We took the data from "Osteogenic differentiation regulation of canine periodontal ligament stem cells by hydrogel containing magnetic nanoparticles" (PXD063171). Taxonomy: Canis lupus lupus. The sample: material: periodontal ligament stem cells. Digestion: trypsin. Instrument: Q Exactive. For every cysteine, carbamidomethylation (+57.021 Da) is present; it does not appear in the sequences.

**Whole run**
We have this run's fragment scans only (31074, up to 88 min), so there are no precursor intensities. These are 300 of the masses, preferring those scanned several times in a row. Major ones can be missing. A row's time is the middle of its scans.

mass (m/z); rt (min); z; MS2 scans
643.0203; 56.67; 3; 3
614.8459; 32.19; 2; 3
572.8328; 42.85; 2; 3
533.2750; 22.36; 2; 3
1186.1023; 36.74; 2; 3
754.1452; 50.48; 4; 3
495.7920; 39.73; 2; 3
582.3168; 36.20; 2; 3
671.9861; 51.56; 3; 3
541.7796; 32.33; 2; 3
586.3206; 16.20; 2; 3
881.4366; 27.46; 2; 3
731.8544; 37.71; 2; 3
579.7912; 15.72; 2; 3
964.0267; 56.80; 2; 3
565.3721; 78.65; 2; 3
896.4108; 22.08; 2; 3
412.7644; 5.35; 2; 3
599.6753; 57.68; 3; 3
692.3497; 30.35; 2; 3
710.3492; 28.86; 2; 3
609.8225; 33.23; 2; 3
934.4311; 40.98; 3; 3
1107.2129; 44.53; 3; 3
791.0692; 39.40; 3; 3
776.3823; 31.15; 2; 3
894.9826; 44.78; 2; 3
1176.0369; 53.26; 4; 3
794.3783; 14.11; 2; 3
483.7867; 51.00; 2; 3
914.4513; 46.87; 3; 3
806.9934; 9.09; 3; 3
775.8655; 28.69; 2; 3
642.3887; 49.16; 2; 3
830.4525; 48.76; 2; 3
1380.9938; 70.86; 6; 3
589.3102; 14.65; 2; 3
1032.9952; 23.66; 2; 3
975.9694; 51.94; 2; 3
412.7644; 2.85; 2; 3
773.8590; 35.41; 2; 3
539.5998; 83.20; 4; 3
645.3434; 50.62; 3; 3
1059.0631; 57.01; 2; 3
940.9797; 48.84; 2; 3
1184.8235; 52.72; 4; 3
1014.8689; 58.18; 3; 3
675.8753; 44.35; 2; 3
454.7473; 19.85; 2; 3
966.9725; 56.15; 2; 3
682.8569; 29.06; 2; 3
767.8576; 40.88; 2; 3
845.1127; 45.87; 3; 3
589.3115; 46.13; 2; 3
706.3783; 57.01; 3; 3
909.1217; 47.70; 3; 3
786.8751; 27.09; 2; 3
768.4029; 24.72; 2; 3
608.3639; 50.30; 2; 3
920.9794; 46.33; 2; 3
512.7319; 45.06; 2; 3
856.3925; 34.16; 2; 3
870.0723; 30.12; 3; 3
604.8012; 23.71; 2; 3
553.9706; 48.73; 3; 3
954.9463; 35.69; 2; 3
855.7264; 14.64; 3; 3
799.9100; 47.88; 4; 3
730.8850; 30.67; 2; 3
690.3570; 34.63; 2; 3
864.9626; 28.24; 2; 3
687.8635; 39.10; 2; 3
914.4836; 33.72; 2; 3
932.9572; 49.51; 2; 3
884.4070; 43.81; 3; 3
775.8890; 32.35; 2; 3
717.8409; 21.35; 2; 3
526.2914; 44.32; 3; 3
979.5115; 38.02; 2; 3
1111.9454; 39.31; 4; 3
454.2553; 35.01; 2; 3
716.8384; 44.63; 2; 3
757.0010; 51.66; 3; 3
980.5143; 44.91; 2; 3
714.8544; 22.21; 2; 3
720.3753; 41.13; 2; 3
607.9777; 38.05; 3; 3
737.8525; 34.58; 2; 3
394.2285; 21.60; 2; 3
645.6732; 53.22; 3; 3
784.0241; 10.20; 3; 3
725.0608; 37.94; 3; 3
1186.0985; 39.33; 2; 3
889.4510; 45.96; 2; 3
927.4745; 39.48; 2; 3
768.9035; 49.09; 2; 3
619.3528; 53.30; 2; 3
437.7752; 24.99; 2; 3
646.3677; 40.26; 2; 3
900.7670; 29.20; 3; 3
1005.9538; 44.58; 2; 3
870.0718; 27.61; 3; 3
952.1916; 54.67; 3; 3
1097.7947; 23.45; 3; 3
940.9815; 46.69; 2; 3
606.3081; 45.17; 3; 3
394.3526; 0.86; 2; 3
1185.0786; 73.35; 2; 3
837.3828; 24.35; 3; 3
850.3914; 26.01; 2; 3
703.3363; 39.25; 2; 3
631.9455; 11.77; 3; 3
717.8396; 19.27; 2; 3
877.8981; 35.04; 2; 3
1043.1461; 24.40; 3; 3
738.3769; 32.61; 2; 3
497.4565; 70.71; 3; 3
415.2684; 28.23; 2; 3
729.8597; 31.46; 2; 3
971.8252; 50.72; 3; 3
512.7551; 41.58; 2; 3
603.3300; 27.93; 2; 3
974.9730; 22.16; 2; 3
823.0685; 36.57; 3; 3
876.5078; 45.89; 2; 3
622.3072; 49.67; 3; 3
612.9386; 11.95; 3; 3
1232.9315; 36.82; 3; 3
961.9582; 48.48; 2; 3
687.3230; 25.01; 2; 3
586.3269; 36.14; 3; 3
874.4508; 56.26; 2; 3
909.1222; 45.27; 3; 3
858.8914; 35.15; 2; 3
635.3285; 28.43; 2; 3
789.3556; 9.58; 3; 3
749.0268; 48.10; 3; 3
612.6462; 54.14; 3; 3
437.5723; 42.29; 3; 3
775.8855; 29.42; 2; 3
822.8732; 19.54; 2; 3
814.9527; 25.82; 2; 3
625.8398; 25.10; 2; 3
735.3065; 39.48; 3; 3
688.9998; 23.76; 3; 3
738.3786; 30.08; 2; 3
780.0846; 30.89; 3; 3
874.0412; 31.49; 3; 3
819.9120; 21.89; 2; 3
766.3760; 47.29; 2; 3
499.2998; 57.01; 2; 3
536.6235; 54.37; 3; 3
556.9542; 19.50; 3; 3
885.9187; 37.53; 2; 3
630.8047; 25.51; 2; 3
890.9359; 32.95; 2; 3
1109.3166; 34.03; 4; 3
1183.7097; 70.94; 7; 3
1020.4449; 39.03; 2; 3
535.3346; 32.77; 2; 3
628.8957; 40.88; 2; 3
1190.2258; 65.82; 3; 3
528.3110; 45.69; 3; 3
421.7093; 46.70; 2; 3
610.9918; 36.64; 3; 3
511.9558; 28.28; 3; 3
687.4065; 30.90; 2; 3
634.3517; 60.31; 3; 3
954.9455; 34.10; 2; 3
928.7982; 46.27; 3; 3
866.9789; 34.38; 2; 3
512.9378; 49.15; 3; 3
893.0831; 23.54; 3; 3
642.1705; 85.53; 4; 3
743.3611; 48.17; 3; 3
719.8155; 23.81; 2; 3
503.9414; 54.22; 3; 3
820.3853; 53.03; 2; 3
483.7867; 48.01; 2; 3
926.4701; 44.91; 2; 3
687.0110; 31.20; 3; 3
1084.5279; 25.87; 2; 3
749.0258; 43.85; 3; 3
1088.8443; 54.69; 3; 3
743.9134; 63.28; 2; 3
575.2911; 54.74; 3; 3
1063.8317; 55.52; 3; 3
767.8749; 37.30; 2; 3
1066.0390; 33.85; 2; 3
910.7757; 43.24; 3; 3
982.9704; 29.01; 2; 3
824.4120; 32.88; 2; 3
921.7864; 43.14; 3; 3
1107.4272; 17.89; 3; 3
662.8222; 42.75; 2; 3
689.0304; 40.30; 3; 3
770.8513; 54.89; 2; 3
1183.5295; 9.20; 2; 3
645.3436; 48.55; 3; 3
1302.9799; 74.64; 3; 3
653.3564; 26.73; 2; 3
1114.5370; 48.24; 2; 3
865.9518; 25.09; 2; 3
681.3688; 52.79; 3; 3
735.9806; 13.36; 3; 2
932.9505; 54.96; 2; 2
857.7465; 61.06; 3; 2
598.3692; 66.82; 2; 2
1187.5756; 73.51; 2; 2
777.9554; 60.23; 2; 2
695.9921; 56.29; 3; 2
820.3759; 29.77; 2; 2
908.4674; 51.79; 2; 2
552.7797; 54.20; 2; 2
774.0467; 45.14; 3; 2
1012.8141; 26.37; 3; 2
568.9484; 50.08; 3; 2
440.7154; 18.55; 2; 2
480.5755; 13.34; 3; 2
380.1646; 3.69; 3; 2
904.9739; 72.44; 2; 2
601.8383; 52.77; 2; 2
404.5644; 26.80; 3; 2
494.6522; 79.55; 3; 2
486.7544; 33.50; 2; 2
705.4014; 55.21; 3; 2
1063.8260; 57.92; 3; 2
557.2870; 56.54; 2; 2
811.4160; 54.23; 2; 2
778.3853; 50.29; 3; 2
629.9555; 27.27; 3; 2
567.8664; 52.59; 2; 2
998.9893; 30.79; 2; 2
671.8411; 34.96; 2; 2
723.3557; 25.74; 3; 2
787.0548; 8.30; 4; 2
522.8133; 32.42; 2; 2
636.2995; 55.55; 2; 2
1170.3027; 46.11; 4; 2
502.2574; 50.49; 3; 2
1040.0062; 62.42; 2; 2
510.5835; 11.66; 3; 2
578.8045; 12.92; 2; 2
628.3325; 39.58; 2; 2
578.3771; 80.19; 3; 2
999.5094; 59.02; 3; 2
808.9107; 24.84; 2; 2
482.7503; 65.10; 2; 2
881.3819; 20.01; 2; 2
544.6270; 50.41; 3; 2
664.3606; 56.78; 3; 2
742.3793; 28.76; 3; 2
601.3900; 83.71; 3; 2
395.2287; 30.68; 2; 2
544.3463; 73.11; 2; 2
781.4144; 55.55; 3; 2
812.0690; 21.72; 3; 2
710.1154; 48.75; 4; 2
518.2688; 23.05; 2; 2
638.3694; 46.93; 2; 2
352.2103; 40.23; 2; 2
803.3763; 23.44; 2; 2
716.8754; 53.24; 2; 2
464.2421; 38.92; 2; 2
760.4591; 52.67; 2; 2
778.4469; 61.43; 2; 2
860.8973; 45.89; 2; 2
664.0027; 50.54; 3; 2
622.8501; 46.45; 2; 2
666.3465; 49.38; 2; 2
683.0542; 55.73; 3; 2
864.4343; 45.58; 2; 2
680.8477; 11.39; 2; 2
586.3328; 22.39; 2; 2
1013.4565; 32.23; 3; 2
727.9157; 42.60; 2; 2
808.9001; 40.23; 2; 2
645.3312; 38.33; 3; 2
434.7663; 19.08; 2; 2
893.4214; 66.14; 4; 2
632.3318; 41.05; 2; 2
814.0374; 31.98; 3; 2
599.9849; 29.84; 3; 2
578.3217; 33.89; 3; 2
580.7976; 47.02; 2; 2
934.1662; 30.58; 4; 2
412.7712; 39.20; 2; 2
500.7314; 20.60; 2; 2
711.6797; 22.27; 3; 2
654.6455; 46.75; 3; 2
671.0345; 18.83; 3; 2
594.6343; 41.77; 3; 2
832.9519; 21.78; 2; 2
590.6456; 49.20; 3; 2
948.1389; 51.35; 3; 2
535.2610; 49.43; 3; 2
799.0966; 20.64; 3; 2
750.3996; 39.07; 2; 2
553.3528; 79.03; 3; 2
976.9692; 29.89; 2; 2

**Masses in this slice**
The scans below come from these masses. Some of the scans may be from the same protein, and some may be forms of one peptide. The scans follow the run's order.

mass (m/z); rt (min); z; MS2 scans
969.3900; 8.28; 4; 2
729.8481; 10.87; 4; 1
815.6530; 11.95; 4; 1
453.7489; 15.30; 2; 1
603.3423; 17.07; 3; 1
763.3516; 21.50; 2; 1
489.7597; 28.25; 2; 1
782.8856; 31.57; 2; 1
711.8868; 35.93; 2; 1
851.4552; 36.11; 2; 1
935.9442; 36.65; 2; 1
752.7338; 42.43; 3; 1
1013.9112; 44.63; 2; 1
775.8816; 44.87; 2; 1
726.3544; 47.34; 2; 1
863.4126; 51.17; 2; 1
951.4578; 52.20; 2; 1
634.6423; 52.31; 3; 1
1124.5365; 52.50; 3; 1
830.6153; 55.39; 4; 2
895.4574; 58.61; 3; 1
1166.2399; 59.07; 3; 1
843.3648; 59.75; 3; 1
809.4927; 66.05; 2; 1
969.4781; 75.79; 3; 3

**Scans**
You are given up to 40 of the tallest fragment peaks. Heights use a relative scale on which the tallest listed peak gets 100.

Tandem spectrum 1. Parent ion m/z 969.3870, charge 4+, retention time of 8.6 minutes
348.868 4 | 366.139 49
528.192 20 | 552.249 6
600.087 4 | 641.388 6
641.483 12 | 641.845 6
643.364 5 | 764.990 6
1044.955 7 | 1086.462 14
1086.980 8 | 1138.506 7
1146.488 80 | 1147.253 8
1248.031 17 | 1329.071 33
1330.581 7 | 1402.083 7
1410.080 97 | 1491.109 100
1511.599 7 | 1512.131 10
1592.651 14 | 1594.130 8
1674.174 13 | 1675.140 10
Interpreted peaks: none made
Possible sequences: no reliable match

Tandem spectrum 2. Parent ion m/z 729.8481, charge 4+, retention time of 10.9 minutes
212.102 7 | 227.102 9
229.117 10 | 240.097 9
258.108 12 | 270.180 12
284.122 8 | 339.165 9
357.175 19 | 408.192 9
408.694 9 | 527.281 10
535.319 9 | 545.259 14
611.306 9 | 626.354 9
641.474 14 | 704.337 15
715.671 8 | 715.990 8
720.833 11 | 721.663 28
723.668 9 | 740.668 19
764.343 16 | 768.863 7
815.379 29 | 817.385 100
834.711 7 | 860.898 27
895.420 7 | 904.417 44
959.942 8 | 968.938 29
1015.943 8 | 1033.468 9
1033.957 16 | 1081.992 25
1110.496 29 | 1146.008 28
Interpreted peaks:
y10 2+: 611.306
y12 2+ +GE: 704.337
y13 2+ +E: 768.863
y14 2+ +P: 817.385
y14 3+: 545.259
y15 2+ +S: 860.898
y16 2+ +S: 904.417
y17 2+ +E: 968.938
y18 2+ +E: 1033.468
y19 2+ +P: 1081.992
y19 3+: 721.663
y20 2+ +G: 1110.496
y20 3+: 740.668
y21 2+ +A: 1146.008
y21 3+: 764.343
b3 +AVV: 270.180
b5 +EQ: 527.281
b6 +V: 626.354
y16-H2O 2+: 895.420
y17-H2O 2+: 959.942
internal PE: 227.102
internal VE: 229.117
internal EQ-H2O: 240.097
internal EQ: 258.108
internal GPE: 284.122
internal VEQ-H2O: 339.165
internal VEQ: 357.175
Possible sequences:
- AVVEQVAGPEESSPEGERPHQAEAQER (confidence 0.99)
Protein: Protein 4.1 (EPB41L2, A0A8C0Q4T3)

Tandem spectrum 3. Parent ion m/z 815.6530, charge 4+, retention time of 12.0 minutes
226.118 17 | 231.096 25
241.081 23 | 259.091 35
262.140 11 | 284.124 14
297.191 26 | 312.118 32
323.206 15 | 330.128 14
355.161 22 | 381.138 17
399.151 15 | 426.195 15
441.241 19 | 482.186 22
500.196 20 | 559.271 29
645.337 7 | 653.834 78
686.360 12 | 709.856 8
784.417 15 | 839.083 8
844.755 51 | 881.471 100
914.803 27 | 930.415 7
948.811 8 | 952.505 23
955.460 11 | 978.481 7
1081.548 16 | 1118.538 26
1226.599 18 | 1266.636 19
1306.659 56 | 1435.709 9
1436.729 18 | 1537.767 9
Interpreted peaks:
y2 +DK: 262.140
y5 +PAE: 559.271
y7 +PK: 784.417
y8 +P: 881.471
y8 2+: 441.241
y9 +A: 952.505
y10 +E: 1081.548
y12 +PQ: 1306.659
y12 2+: 653.834
y13 +E: 1435.709
y19 2+: 955.460
y22 2+ +PTQ: 1118.538
y25 2+ +PAK: 1266.636
y25 3+: 844.755
y27 3+ +PL: 914.803
b2 +EE: 259.091
b3 +A: 330.128
b2-H2O: 241.081
b3-H2O: 312.118
b4-H2O: 399.151
b5-H2O: 500.196
a2: 231.096
internal PQ: 226.118
internal PAK: 297.191
internal PPK: 323.206
internal EPQ: 355.161
internal PQEA: 426.195
Possible sequences:
- EEASTPLPAKPTQGASSATEPQEAPPKPAEDK (confidence 0.90)
Protein: CLPTM1 regulator of GABA type A receptor forward trafficking (CLPTM1, J9NVJ3)

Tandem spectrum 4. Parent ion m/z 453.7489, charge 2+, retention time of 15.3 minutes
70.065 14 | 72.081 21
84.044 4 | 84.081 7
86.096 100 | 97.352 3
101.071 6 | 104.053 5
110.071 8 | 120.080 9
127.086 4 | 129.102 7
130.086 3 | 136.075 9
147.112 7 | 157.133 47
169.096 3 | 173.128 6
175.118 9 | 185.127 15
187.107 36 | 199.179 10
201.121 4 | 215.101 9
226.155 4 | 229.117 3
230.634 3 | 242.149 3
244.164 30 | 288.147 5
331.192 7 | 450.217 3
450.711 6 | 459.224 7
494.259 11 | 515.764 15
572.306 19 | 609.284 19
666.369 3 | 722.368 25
Interpreted peaks:
y1 +K: 147.112
y2 +P: 244.164
y3 +S: 331.192
y4 +Y: 494.259
y5 +D: 609.284
y6 +I: 722.368
b2 +AL: 185.127
y1-H2O: 129.102
y1-NH3: 130.086
y2-H2O: 226.155
a2: 157.133
internal ID-CO: 201.121
internal ID: 229.117
P immonium: 70.065
K-NH3 immonium: 84.081
L/I immonium: 86.096
Y immonium: 136.075
Possible sequences:
- ALIDYSPK (confidence 0.99)
Protein: NADH dehydrogenase [ubiquinone] 1 beta subcomplex subunit 5, mitochondrial (NDUFB5, A0A8C0T6V7)

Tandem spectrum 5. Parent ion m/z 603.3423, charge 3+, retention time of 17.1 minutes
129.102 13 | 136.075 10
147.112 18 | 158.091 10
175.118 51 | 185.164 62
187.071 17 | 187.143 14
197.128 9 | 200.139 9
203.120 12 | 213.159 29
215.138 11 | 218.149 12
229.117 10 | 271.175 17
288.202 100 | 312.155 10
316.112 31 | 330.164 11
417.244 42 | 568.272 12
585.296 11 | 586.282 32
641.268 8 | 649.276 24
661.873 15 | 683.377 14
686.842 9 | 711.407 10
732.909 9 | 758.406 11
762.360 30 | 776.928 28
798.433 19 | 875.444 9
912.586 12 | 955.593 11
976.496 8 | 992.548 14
Interpreted peaks: none made
Possible sequences: none found

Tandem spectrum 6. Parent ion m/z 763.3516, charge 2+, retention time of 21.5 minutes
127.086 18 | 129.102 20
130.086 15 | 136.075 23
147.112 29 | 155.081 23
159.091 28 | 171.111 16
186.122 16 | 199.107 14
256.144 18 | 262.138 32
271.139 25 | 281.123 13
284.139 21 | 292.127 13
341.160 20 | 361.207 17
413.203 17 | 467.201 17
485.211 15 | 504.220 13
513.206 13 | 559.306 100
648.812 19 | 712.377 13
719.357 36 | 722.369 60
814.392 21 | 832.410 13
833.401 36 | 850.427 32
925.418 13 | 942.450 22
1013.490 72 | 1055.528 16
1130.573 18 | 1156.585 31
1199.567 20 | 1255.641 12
Interpreted peaks:
y1 +K: 147.112
y2 +D: 262.138
y3 +V: 361.207
y5 +PT: 559.306
y6 +Y: 722.369
y7 +Q: 850.427
y8 +Y: 1013.490
y9 +W: 1199.567
y10 2+ +P: 648.812
b5: 513.206
y1-H2O: 129.102
y1-NH3: 130.086
y7-H2O: 832.410
y7-NH3: 833.401
a5: 485.211
internal GP-CO: 127.086
internal GP: 155.081
internal PT-CO: 171.111
internal PT: 199.107
internal PW-CO: 256.144
internal PW: 284.139
internal YQ: 292.127
internal GPW: 341.160
internal PTVD: 413.203
internal GPWY: 504.220
Y immonium: 136.075
W immonium: 159.091
Possible sequences:
- GDGPWYQYPTVDK (confidence 0.99)
Protein: NADH dehydrogenase [ubiquinone] 1 beta subcomplex subunit 5, mitochondrial (NDUFB5, A0A8C0T6V7)

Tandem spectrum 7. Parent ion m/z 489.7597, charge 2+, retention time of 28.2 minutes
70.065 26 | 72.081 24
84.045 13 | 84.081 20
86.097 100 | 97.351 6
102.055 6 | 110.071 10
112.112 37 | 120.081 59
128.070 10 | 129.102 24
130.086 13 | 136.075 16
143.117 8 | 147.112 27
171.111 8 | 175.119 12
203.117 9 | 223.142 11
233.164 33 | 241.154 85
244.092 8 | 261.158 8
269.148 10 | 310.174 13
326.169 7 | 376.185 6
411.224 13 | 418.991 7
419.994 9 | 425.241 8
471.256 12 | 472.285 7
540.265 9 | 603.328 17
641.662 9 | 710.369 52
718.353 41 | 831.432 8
Interpreted peaks:
y1 +R: 175.119
y4 +LSP: 472.285
y5 +M: 603.328
y6 +D: 718.353
y7 +L: 831.432
b2 +FL: 261.158
b3 +D: 376.185
a2: 233.164
P immonium: 70.065
L/I immonium: 86.097
F immonium: 120.081
Possible sequences:
- FLDMLSPR (confidence 0.99)
Protein: Insulin-like growth factor-binding protein 3 (IGFBP3, A0A8C0N3M9)

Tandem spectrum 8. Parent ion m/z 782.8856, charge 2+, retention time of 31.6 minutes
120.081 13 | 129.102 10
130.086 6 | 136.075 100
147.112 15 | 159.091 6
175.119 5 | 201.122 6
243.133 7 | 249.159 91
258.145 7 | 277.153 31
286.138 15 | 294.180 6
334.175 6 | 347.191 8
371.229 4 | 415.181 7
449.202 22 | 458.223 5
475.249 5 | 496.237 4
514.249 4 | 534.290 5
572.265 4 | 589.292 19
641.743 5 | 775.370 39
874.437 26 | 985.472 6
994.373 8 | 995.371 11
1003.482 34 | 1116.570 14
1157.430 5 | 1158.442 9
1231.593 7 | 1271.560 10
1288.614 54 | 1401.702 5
Interpreted peaks:
y1 +K: 147.112
y3 +AE: 347.191
y4 +Q: 475.249
y5 +N: 589.292
y6 +W: 775.370
y7 +V: 874.437
y8 +E: 1003.482
y9 +I: 1116.570
y10 +D: 1231.593
y11 +G: 1288.614
y12 +L: 1401.702
b2 +YL: 277.153
b3 +G: 334.175
b4 +D: 449.202
y1-H2O: 129.102
y1-NH3: 130.086
y2-H2O: 258.145
y4-NH3: 458.223
y5-NH3: 572.265
y8-H2O: 985.472
a2: 249.159
internal IE: 243.133
internal LGD: 286.138
internal GDIE: 415.181
Y immonium: 136.075
W immonium: 159.091
Possible sequences:
- YLGDIEVWNQAEK (confidence 0.99)
Protein: threonine--tRNA ligase (TARS1, A0A8P0TGA2)

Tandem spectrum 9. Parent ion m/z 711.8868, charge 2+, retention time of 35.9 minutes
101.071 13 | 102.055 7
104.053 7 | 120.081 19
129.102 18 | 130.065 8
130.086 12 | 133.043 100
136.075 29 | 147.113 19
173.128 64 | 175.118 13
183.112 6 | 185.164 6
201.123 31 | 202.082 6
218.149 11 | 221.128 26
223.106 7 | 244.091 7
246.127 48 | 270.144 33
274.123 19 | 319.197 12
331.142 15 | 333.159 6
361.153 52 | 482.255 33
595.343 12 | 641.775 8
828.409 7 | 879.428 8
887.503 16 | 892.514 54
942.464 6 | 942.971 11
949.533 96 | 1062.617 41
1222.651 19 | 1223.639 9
Interpreted peaks:
y1 +K: 147.113
y2 +A: 218.149
y3 +T: 319.197
y4 +Y: 482.255
y5 +I: 595.343
y8 +PSL: 892.514
y9 +G: 949.533
y10 +L: 1062.617
y11 +C: 1222.651
b2 +SL: 201.123
b3 +C: 361.153
y1-H2O: 129.102
y1-NH3: 130.086
b2-H2O: 183.112
a2: 173.128
a3: 333.159
internal LC-CO: 246.127
internal LC: 274.123
internal CLG: 331.142
C(cam) immonium: 133.043
Y immonium: 136.075
Possible sequences:
- SLCLGPSLIYTAK (confidence 0.99)
Protein: Succinate dehydrogenase cytochrome b560 subunit, mitochondrial (SDHC, A0A8P0TPK2)

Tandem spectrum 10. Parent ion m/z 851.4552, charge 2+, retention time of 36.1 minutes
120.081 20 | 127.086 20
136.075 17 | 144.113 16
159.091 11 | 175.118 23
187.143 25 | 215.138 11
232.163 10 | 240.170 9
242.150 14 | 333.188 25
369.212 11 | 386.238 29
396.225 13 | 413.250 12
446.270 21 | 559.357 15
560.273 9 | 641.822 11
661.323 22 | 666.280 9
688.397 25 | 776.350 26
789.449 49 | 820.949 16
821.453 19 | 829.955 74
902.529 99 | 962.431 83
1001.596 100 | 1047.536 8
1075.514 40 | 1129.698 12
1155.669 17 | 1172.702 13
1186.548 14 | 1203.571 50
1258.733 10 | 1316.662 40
Interpreted peaks: none made
Possible sequences: no peptide assigned

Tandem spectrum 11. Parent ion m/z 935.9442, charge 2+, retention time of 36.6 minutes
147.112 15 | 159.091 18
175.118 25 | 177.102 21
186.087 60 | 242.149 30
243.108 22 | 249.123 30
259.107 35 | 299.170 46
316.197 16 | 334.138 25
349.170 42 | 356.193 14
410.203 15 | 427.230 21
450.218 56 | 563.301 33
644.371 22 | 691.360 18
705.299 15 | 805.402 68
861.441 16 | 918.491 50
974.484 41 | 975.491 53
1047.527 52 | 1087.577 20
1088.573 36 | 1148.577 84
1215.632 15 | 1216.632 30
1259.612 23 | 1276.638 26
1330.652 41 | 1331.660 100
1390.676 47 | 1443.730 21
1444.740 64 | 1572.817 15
Interpreted peaks:
y1 +K: 147.112
y3 +SD: 349.170
y4 +T: 450.218
y5 +L: 563.301
y6 +Q: 691.360
y7 +N: 805.402
y8 +I: 918.491
y9 +E: 1047.527
y10 +T: 1148.577
y11 +Q: 1276.638
y12 +N: 1390.676
b3 +EFG: 334.138
y11-NH3: 1259.612
b2-H2O: 259.107
b6-H2O: 705.299
a2: 249.123
internal QL: 242.149
internal NQ: 243.108
internal INQ: 356.193
Possible sequences:
- EFGFNQTEINQLTSDK (confidence 0.99)
Protein: Solute carrier family 45 member 2 (AMACR, A0A8C0SCC8)
Likely interfering peptide: ANLQIDQINTDLNLER/2 at m/z 935.49, with y1 175.118, b2 186.087, b3 299.170, b4 427.230, y5 644.371, y8 974.484, y9 1087.577, y10 1215.632, y11 1330.652, y12 1443.730

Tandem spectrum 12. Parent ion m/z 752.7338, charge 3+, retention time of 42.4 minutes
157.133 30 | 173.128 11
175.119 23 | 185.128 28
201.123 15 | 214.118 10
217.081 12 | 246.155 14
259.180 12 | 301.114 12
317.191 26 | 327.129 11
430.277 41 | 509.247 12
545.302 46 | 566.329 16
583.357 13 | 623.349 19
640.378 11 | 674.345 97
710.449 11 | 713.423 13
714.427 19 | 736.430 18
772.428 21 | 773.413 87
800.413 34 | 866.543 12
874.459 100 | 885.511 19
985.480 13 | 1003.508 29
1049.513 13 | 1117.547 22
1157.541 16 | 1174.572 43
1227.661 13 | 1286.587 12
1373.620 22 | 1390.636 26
Interpreted peaks:
y1 +R: 175.119
y2 +A: 246.155
y3 +A: 317.191
y4 +I: 430.277
y5 +D: 545.302
y6 +E: 674.345
y7 +V: 773.413
y8 +T: 874.459
y9 +E: 1003.508
y10 +N: 1117.547
y11 +G: 1174.572
y13 +SE: 1390.636
b2 +AI: 185.128
b6: 583.357
b7 +G: 640.378
b9 +II: 866.543
y11-NH3: 1157.541
y12-NH3: 1286.587
y13-NH3: 1373.620
b6-NH3: 566.329
b7-NH3: 623.349
b8-NH3: 736.430
a2: 157.133
internal IS-CO: 173.128
internal IS: 201.123
internal GVG: 214.118
internal SE: 217.081
internal EGN: 301.114
Possible sequences:
- AIAK(carb)GVGIISEGNETVEDIAAR (confidence 0.90)
Protein: Sodium/potassium-transporting ATPase subunit alpha (ATP1A1, A0A8C0RD05)

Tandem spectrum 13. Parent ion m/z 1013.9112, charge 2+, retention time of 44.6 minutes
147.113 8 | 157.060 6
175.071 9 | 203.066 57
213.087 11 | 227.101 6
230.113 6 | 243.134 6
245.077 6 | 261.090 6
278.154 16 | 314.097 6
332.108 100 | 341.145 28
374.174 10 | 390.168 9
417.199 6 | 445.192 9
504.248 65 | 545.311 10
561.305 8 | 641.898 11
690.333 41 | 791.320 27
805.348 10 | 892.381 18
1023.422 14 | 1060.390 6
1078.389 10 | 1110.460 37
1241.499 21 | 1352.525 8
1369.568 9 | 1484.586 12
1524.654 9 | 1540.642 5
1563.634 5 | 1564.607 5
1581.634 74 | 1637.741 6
Interpreted peaks:
y1 +K: 147.113
y2 +M: 278.154
y4 +PE: 504.248
y5 +W: 690.333
y6 +D: 805.348
y7 +S: 892.381
y8 +M: 1023.422
y9 +S: 1110.460
y10 +M: 1241.499
y11 +Q: 1369.568
y12 +D: 1484.586
y13 +P: 1581.634
y13 2+: 791.320
b2 +SD: 203.066
b3 +E: 332.108
b4 +L: 445.192
y3-NH3: 390.168
y11-NH3: 1352.525
y13-H2O: 1563.634
y13-NH3: 1564.607
b3-H2O: 314.097
a2: 175.071
a4: 417.199
internal PD: 213.087
internal PE: 227.101
internal EL: 243.134
internal DE: 245.077
internal EM: 261.090
internal PDQ: 341.145
Possible sequences:
- SDELPDQMSMSDWPEMK as its M+1 isotope (confidence 0.90)
Protein: Solute carrier family 45 member 2 (AMACR, A0A8C0SCC8)

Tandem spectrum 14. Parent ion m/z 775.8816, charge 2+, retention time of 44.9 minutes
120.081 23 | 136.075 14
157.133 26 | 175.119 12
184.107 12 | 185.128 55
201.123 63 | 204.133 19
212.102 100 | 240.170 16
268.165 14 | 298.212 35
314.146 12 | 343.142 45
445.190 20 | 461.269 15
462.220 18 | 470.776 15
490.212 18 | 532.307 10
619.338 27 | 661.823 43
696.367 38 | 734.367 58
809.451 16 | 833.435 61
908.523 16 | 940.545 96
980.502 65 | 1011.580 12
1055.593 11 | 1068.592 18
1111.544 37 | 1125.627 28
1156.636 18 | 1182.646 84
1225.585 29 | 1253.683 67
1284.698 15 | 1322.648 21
Interpreted peaks:
y2 +GK: 204.133
y5 +GSL: 461.269
y6 +A: 532.307
y7 +S: 619.338
y8 +D: 734.367
y9 +V: 833.435
y10 +F: 980.502
y11 +M: 1111.544
y12 +N: 1225.585
y13 +P: 1322.648
y13 2+: 661.823
a2: 201.123
internal PNM: 343.142
internal PNMF: 490.212
F immonium: 120.081
Possible sequences:
- DIPNMFVDSAGSLGK (confidence 0.99)
Protein: Erlin (ERLIN2, A0A8C0RM63)
Likely interfering peptide: ALIAGGGAPEIELALR/2 at m/z 775.95, with y1 175.119, b2 185.128, b3 298.212, y8 940.545, y9 1011.580, y11 1125.627, y12 1182.646, y13 1253.683

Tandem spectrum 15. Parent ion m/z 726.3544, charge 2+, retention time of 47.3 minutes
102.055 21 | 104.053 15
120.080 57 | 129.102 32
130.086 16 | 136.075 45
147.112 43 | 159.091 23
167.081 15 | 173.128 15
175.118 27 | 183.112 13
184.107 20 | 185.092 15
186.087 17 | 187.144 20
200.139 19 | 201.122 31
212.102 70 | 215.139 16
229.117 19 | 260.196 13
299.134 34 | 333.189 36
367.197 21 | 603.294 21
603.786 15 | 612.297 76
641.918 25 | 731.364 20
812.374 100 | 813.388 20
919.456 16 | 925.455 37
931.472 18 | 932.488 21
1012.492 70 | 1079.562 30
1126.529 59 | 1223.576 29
Interpreted peaks:
y1 +K: 147.112
y2 +W: 333.189
y6: 812.374
y7 +L: 925.455
y8 +S: 1012.492
y9 +N: 1126.529
y10 +P: 1223.576
y10 2+: 612.297
b2 +ID: 229.117
y1-H2O: 129.102
y1-NH3: 130.086
y10-H2O 2+: 603.294
y10-NH3 2+: 603.786
a2: 201.122
internal PN-CO: 184.107
internal PN: 212.102
internal PNS: 299.134
M immonium: 104.053
F immonium: 120.080
W immonium: 159.091
Possible sequences:
- IDPNSLSFNMWK (confidence 0.99)
Protein: Scavenger receptor class B member 1 (SCARB1, A0A8C0PZS6)

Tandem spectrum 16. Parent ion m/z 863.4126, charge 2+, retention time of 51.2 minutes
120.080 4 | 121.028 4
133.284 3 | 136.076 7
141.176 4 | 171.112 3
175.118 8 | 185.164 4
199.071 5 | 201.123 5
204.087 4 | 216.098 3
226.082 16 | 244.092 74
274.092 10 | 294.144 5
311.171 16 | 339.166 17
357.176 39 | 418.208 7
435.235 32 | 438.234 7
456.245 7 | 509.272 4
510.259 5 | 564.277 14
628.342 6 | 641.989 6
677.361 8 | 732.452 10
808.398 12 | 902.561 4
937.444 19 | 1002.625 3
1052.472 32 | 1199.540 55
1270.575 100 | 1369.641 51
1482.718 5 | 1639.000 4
Interpreted peaks:
y1 +R: 175.118
y3 +PY: 435.235
y4 +E: 564.277
y5 +I: 677.361
y6 +M: 808.398
y7 +E: 937.444
y8 +D: 1052.472
y9 +F: 1199.540
y10 +A: 1270.575
y11 +V: 1369.641
y12 +I: 1482.718
b2 +EN: 244.092
b3 +I: 357.176
b4 +V: 456.245
y3-NH3: 418.208
b2-H2O: 226.082
b3-H2O: 339.166
b4-H2O: 438.234
b5-H2O: 509.272
b5-NH3: 510.259
a2: 216.098
internal VA: 171.112
F immonium: 120.080
Y immonium: 136.076
Possible sequences:
- ENIVAFDEMIEPYR (confidence 0.99)
Protein: Solute carrier family 12 member 2 (SLC12A2, A0A8I3NAD4)

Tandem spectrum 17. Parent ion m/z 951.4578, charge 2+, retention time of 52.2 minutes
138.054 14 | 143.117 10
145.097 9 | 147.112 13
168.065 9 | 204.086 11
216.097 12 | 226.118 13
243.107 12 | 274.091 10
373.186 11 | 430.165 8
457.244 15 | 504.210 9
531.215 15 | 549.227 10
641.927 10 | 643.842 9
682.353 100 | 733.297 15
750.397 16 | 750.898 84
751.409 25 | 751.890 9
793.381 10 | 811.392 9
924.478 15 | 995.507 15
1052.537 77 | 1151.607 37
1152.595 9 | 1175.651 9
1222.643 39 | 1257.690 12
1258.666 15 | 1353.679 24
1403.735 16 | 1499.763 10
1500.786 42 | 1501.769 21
Interpreted peaks:
y1 +K: 147.112
y3 +FY: 457.244
y5 +PQ: 682.353
y6 +E: 811.392
y7 +L: 924.478
y8 +A: 995.507
y9 +G: 1052.537
y10 +V: 1151.607
y11 +A: 1222.643
y12 +M: 1353.679
b6: 549.227
y6-H2O: 793.381
b6-H2O: 531.215
b8-H2O: 733.297
a2: 145.097
internal PQ: 226.118
internal PQF: 373.186
Possible sequences:
- TADGGFMAVGALEPQFYK (confidence 0.99)
Protein: Solute carrier family 45 member 2 (AMACR, A0A8C0SCC8)

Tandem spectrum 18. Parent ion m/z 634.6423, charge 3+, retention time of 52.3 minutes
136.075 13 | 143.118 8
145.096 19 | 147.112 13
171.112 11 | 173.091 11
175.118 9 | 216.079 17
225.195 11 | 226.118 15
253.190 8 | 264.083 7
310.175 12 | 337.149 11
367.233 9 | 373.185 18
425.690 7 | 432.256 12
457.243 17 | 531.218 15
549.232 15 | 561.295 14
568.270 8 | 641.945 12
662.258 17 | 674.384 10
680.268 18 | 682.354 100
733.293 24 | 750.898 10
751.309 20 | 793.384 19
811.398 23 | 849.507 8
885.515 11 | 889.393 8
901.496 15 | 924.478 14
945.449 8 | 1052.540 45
The same neutral mass as scan 17, in a different charge state and at about the same time. The peaks in common include scan 17's b6, y1, y3, y5, y6, y7 and y9.
Interpreted peaks:
y1 +K: 147.112
y2 +Y: 310.175
y3 +F: 457.243
y5 +PQ: 682.354
y6 +E: 811.398
y7 +L: 924.478
y9 +GA: 1052.540
b2 +TA: 173.091
b6: 549.232
b7 +M: 680.268
b8 +A: 751.309
y4-NH3: 568.270
y6-H2O: 793.384
b6-H2O: 531.218
b7-H2O: 662.258
b8-H2O: 733.293
a2: 145.096
internal AV-CO: 143.118
internal AV: 171.112
internal PQ: 226.118
internal PQF: 373.185
Y immonium: 136.075
Possible sequences:
- TADGGFMAVGALEPQFYK (confidence 0.99)
Protein: Solute carrier family 45 member 2 (AMACR, A0A8C0SCC8)

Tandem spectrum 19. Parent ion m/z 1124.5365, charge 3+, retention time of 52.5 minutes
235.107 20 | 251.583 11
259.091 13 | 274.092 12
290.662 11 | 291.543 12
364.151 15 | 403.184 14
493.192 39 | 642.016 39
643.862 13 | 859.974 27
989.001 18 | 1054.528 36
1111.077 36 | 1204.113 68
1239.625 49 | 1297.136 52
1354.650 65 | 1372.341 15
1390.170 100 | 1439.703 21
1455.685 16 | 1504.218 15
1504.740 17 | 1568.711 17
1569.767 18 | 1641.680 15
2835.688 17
Interpreted peaks: none made
Possible sequences: no peptide assigned

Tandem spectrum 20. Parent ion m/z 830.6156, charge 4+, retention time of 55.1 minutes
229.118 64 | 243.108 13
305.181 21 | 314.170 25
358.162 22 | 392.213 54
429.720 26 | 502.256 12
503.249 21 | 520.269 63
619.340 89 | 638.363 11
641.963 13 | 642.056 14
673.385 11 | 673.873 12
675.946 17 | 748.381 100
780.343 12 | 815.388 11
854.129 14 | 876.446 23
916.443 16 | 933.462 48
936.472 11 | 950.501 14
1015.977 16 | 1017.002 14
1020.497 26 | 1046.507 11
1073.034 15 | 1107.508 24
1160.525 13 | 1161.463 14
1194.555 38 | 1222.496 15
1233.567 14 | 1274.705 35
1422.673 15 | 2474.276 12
Interpreted peaks: none made
Possible sequences: unidentified

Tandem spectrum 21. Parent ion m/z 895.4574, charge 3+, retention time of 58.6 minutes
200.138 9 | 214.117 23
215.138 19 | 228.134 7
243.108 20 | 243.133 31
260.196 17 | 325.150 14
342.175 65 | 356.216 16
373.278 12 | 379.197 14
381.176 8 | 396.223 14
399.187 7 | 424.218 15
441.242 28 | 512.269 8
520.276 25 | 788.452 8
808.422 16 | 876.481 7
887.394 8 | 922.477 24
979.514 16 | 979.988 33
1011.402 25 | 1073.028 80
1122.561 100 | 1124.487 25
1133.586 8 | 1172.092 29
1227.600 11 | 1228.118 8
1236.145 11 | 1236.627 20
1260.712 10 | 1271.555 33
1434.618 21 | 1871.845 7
Interpreted peaks:
y2 +LK: 260.196
y3 +L: 373.278
y7: 876.481
y13 2+: 808.422
y15 2+ +LD: 922.477
y16 2+ +D: 979.988
y17 2+ +W: 1073.028
y18 2+ +V: 1122.561
y19 2+ +V: 1172.092
b2 +VN: 214.117
b3 +Q: 342.175
b4 +V: 441.242
y20-NH3 2+: 1227.600
b3-NH3: 325.150
b4-NH3: 424.218
internal QV-CO: 200.138
internal TL: 215.138
internal QV: 228.134
internal NQ: 243.108
internal LE: 243.133
internal LEL: 356.216
Possible sequences:
- VNQVVWDLDRPLEEDCTLELLK (confidence 0.90)
Protein: threonine--tRNA ligase (TARS1, A0A8P0TGA2)

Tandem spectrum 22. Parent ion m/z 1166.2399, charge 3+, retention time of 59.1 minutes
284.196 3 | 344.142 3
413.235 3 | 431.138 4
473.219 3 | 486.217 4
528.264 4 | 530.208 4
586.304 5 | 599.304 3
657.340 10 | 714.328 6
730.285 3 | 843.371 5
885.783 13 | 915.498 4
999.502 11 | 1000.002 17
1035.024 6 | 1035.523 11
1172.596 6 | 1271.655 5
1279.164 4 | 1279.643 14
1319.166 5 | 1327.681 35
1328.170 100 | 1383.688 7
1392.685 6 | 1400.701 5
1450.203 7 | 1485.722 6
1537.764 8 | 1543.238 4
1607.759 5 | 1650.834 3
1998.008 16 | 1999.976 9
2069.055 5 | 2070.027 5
Interpreted peaks:
y10: 915.498
y12 +QE: 1172.596
y13 +V: 1271.655
y14 +E: 1400.701
y15 +H: 1537.764
y16 +I: 1650.834
y19 +PSY: 1998.008
y19 2+: 999.502
y20 +A: 2069.055
y20 2+: 1035.024
y24 2+: 1279.164
y25 2+ +P: 1327.681
b3 +IAV: 284.196
b4 +E: 413.235
b5 +D: 528.264
b6 +A: 599.304
b7 +D: 714.328
b8 +E: 843.371
y14-NH3: 1383.688
y25-NH3 2+: 1319.166
internal VED: 344.142
internal EDAD: 431.138
internal PPMF: 473.219
internal EVQE: 486.217
internal PPMFL: 586.304
internal PPMFLA: 657.340
y19 2+ M+1: 1000.002
y20 2+ M+1: 1035.523
Possible sequences:
- IAVEDADEPPMFLAPSYIHEVQENAAAGTVVGR (confidence 0.90)
Protein: Cadherin 11 (CDH11, A0A8C0TF68)

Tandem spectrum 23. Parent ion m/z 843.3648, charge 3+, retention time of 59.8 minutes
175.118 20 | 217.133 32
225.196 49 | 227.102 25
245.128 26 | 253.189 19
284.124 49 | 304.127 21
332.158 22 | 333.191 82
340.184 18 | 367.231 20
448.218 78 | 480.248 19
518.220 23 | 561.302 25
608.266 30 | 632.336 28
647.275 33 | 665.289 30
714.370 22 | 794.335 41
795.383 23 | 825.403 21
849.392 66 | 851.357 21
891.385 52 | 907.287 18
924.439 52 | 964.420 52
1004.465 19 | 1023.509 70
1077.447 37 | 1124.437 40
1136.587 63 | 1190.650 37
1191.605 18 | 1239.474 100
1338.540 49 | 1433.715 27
Interpreted peaks:
y2 +WK: 333.191
y3 +D: 448.218
y4 +I: 561.302
y5 +A: 632.336
y7 +GC: 849.392
y8 +D: 964.420
y9 +C: 1124.437
y10 +D: 1239.474
y11 +V: 1338.540
b3 +ADP: 284.124
b5 +FS: 518.220
b6 +F: 665.289
b7 +E: 794.335
b8 +G: 851.357
b10 +PE: 1077.447
b6-H2O: 647.275
internal PF-CO: 217.133
internal PE: 227.102
internal PF: 245.128
internal PFS: 332.158
internal PEI: 340.184
internal PFSFE: 608.266
Possible sequences:
- ADPFSFEGPEIVDCDGCAIDWK (confidence 0.99)
Protein: Nucleosome assembly protein 1 like 4 (NAP1L4, A0A8C0QBM9)

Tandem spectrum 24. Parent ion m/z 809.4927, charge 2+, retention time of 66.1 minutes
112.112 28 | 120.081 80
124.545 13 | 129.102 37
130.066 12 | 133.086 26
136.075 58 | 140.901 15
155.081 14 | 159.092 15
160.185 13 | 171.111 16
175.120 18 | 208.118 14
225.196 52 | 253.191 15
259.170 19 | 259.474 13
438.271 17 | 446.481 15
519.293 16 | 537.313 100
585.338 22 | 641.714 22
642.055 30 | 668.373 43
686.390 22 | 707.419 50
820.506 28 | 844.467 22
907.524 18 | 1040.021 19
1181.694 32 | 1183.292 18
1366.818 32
Interpreted peaks: none made
Possible sequences: no confident match

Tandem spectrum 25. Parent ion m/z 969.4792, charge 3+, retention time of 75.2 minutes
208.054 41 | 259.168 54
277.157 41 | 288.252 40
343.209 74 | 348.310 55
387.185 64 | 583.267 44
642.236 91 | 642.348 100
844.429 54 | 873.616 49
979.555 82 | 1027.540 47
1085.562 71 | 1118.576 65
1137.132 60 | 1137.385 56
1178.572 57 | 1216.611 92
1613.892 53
Interpreted peaks: none made
Possible sequences: no peptide assigned

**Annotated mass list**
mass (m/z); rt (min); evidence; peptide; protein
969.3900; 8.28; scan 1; unknown; -
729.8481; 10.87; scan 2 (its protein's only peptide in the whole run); AVVEQVAGPEESSPEGERPHQAEAQER; EPB41L2 (rests on one peptide)
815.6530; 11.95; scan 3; EEASTPLPAKPTQGASSATEPQEAPPKPAEDK; CLPTM1
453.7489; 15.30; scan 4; ALIDYSPK; NDUFB5
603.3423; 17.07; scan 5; unknown; -
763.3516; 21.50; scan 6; GDGPWYQYPTVDK; NDUFB5
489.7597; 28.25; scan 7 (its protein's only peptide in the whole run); FLDMLSPR; IGFBP3 (rests on one peptide)
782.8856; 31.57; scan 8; YLGDIEVWNQAEK; TARS1
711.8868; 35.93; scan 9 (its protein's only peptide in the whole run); SLCLGPSLIYTAK; SDHC (rests on one peptide)
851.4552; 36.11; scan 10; unknown; -
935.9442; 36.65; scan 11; EFGFNQTEINQLTSDK; AMACR
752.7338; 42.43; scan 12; AIAK(carb)GVGIISEGNETVEDIAAR; ATP1A1
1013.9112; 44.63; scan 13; SDELPDQMSMSDWPEMK as its M+1 isotope; AMACR
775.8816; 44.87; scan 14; DIPNMFVDSAGSLGK; ERLIN2
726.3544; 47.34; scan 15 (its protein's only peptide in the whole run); IDPNSLSFNMWK; SCARB1 (rests on one peptide)
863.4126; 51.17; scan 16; ENIVAFDEMIEPYR; SLC12A2
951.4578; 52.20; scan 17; TADGGFMAVGALEPQFYK; AMACR
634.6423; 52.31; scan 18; TADGGFMAVGALEPQFYK; AMACR
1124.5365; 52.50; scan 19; unknown; -
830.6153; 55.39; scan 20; unknown; -
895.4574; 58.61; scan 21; VNQVVWDLDRPLEEDCTLELLK; TARS1
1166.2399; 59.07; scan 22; IAVEDADEPPMFLAPSYIHEVQENAAAGTVVGR; CDH11
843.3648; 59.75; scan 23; ADPFSFEGPEIVDCDGCAIDWK; NAP1L4
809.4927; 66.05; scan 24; unknown; -
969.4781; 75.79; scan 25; unknown; -

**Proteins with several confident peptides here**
- Scans 4 and 6: 2 peptides of NADH dehydrogenase [ubiquinone] 1 beta subcomplex subunit 5, mitochondrial (NDUFB5, A0A8C0T6V7). These scans cover residues 164-184 of its 189 residues.
- Scans 8 and 21: 2 peptides of threonine--tRNA ligase (TARS1, A0A8P0TGA2). These scans cover residues 122-143 and 505-517 of its 723 residues.
- Scans 11, 13, 17 and 18: 3 peptides of Solute carrier family 45 member 2 (AMACR, A0A8C0SCC8). These scans cover residues 225-242, 281-297 and 385-400 of its 411 residues.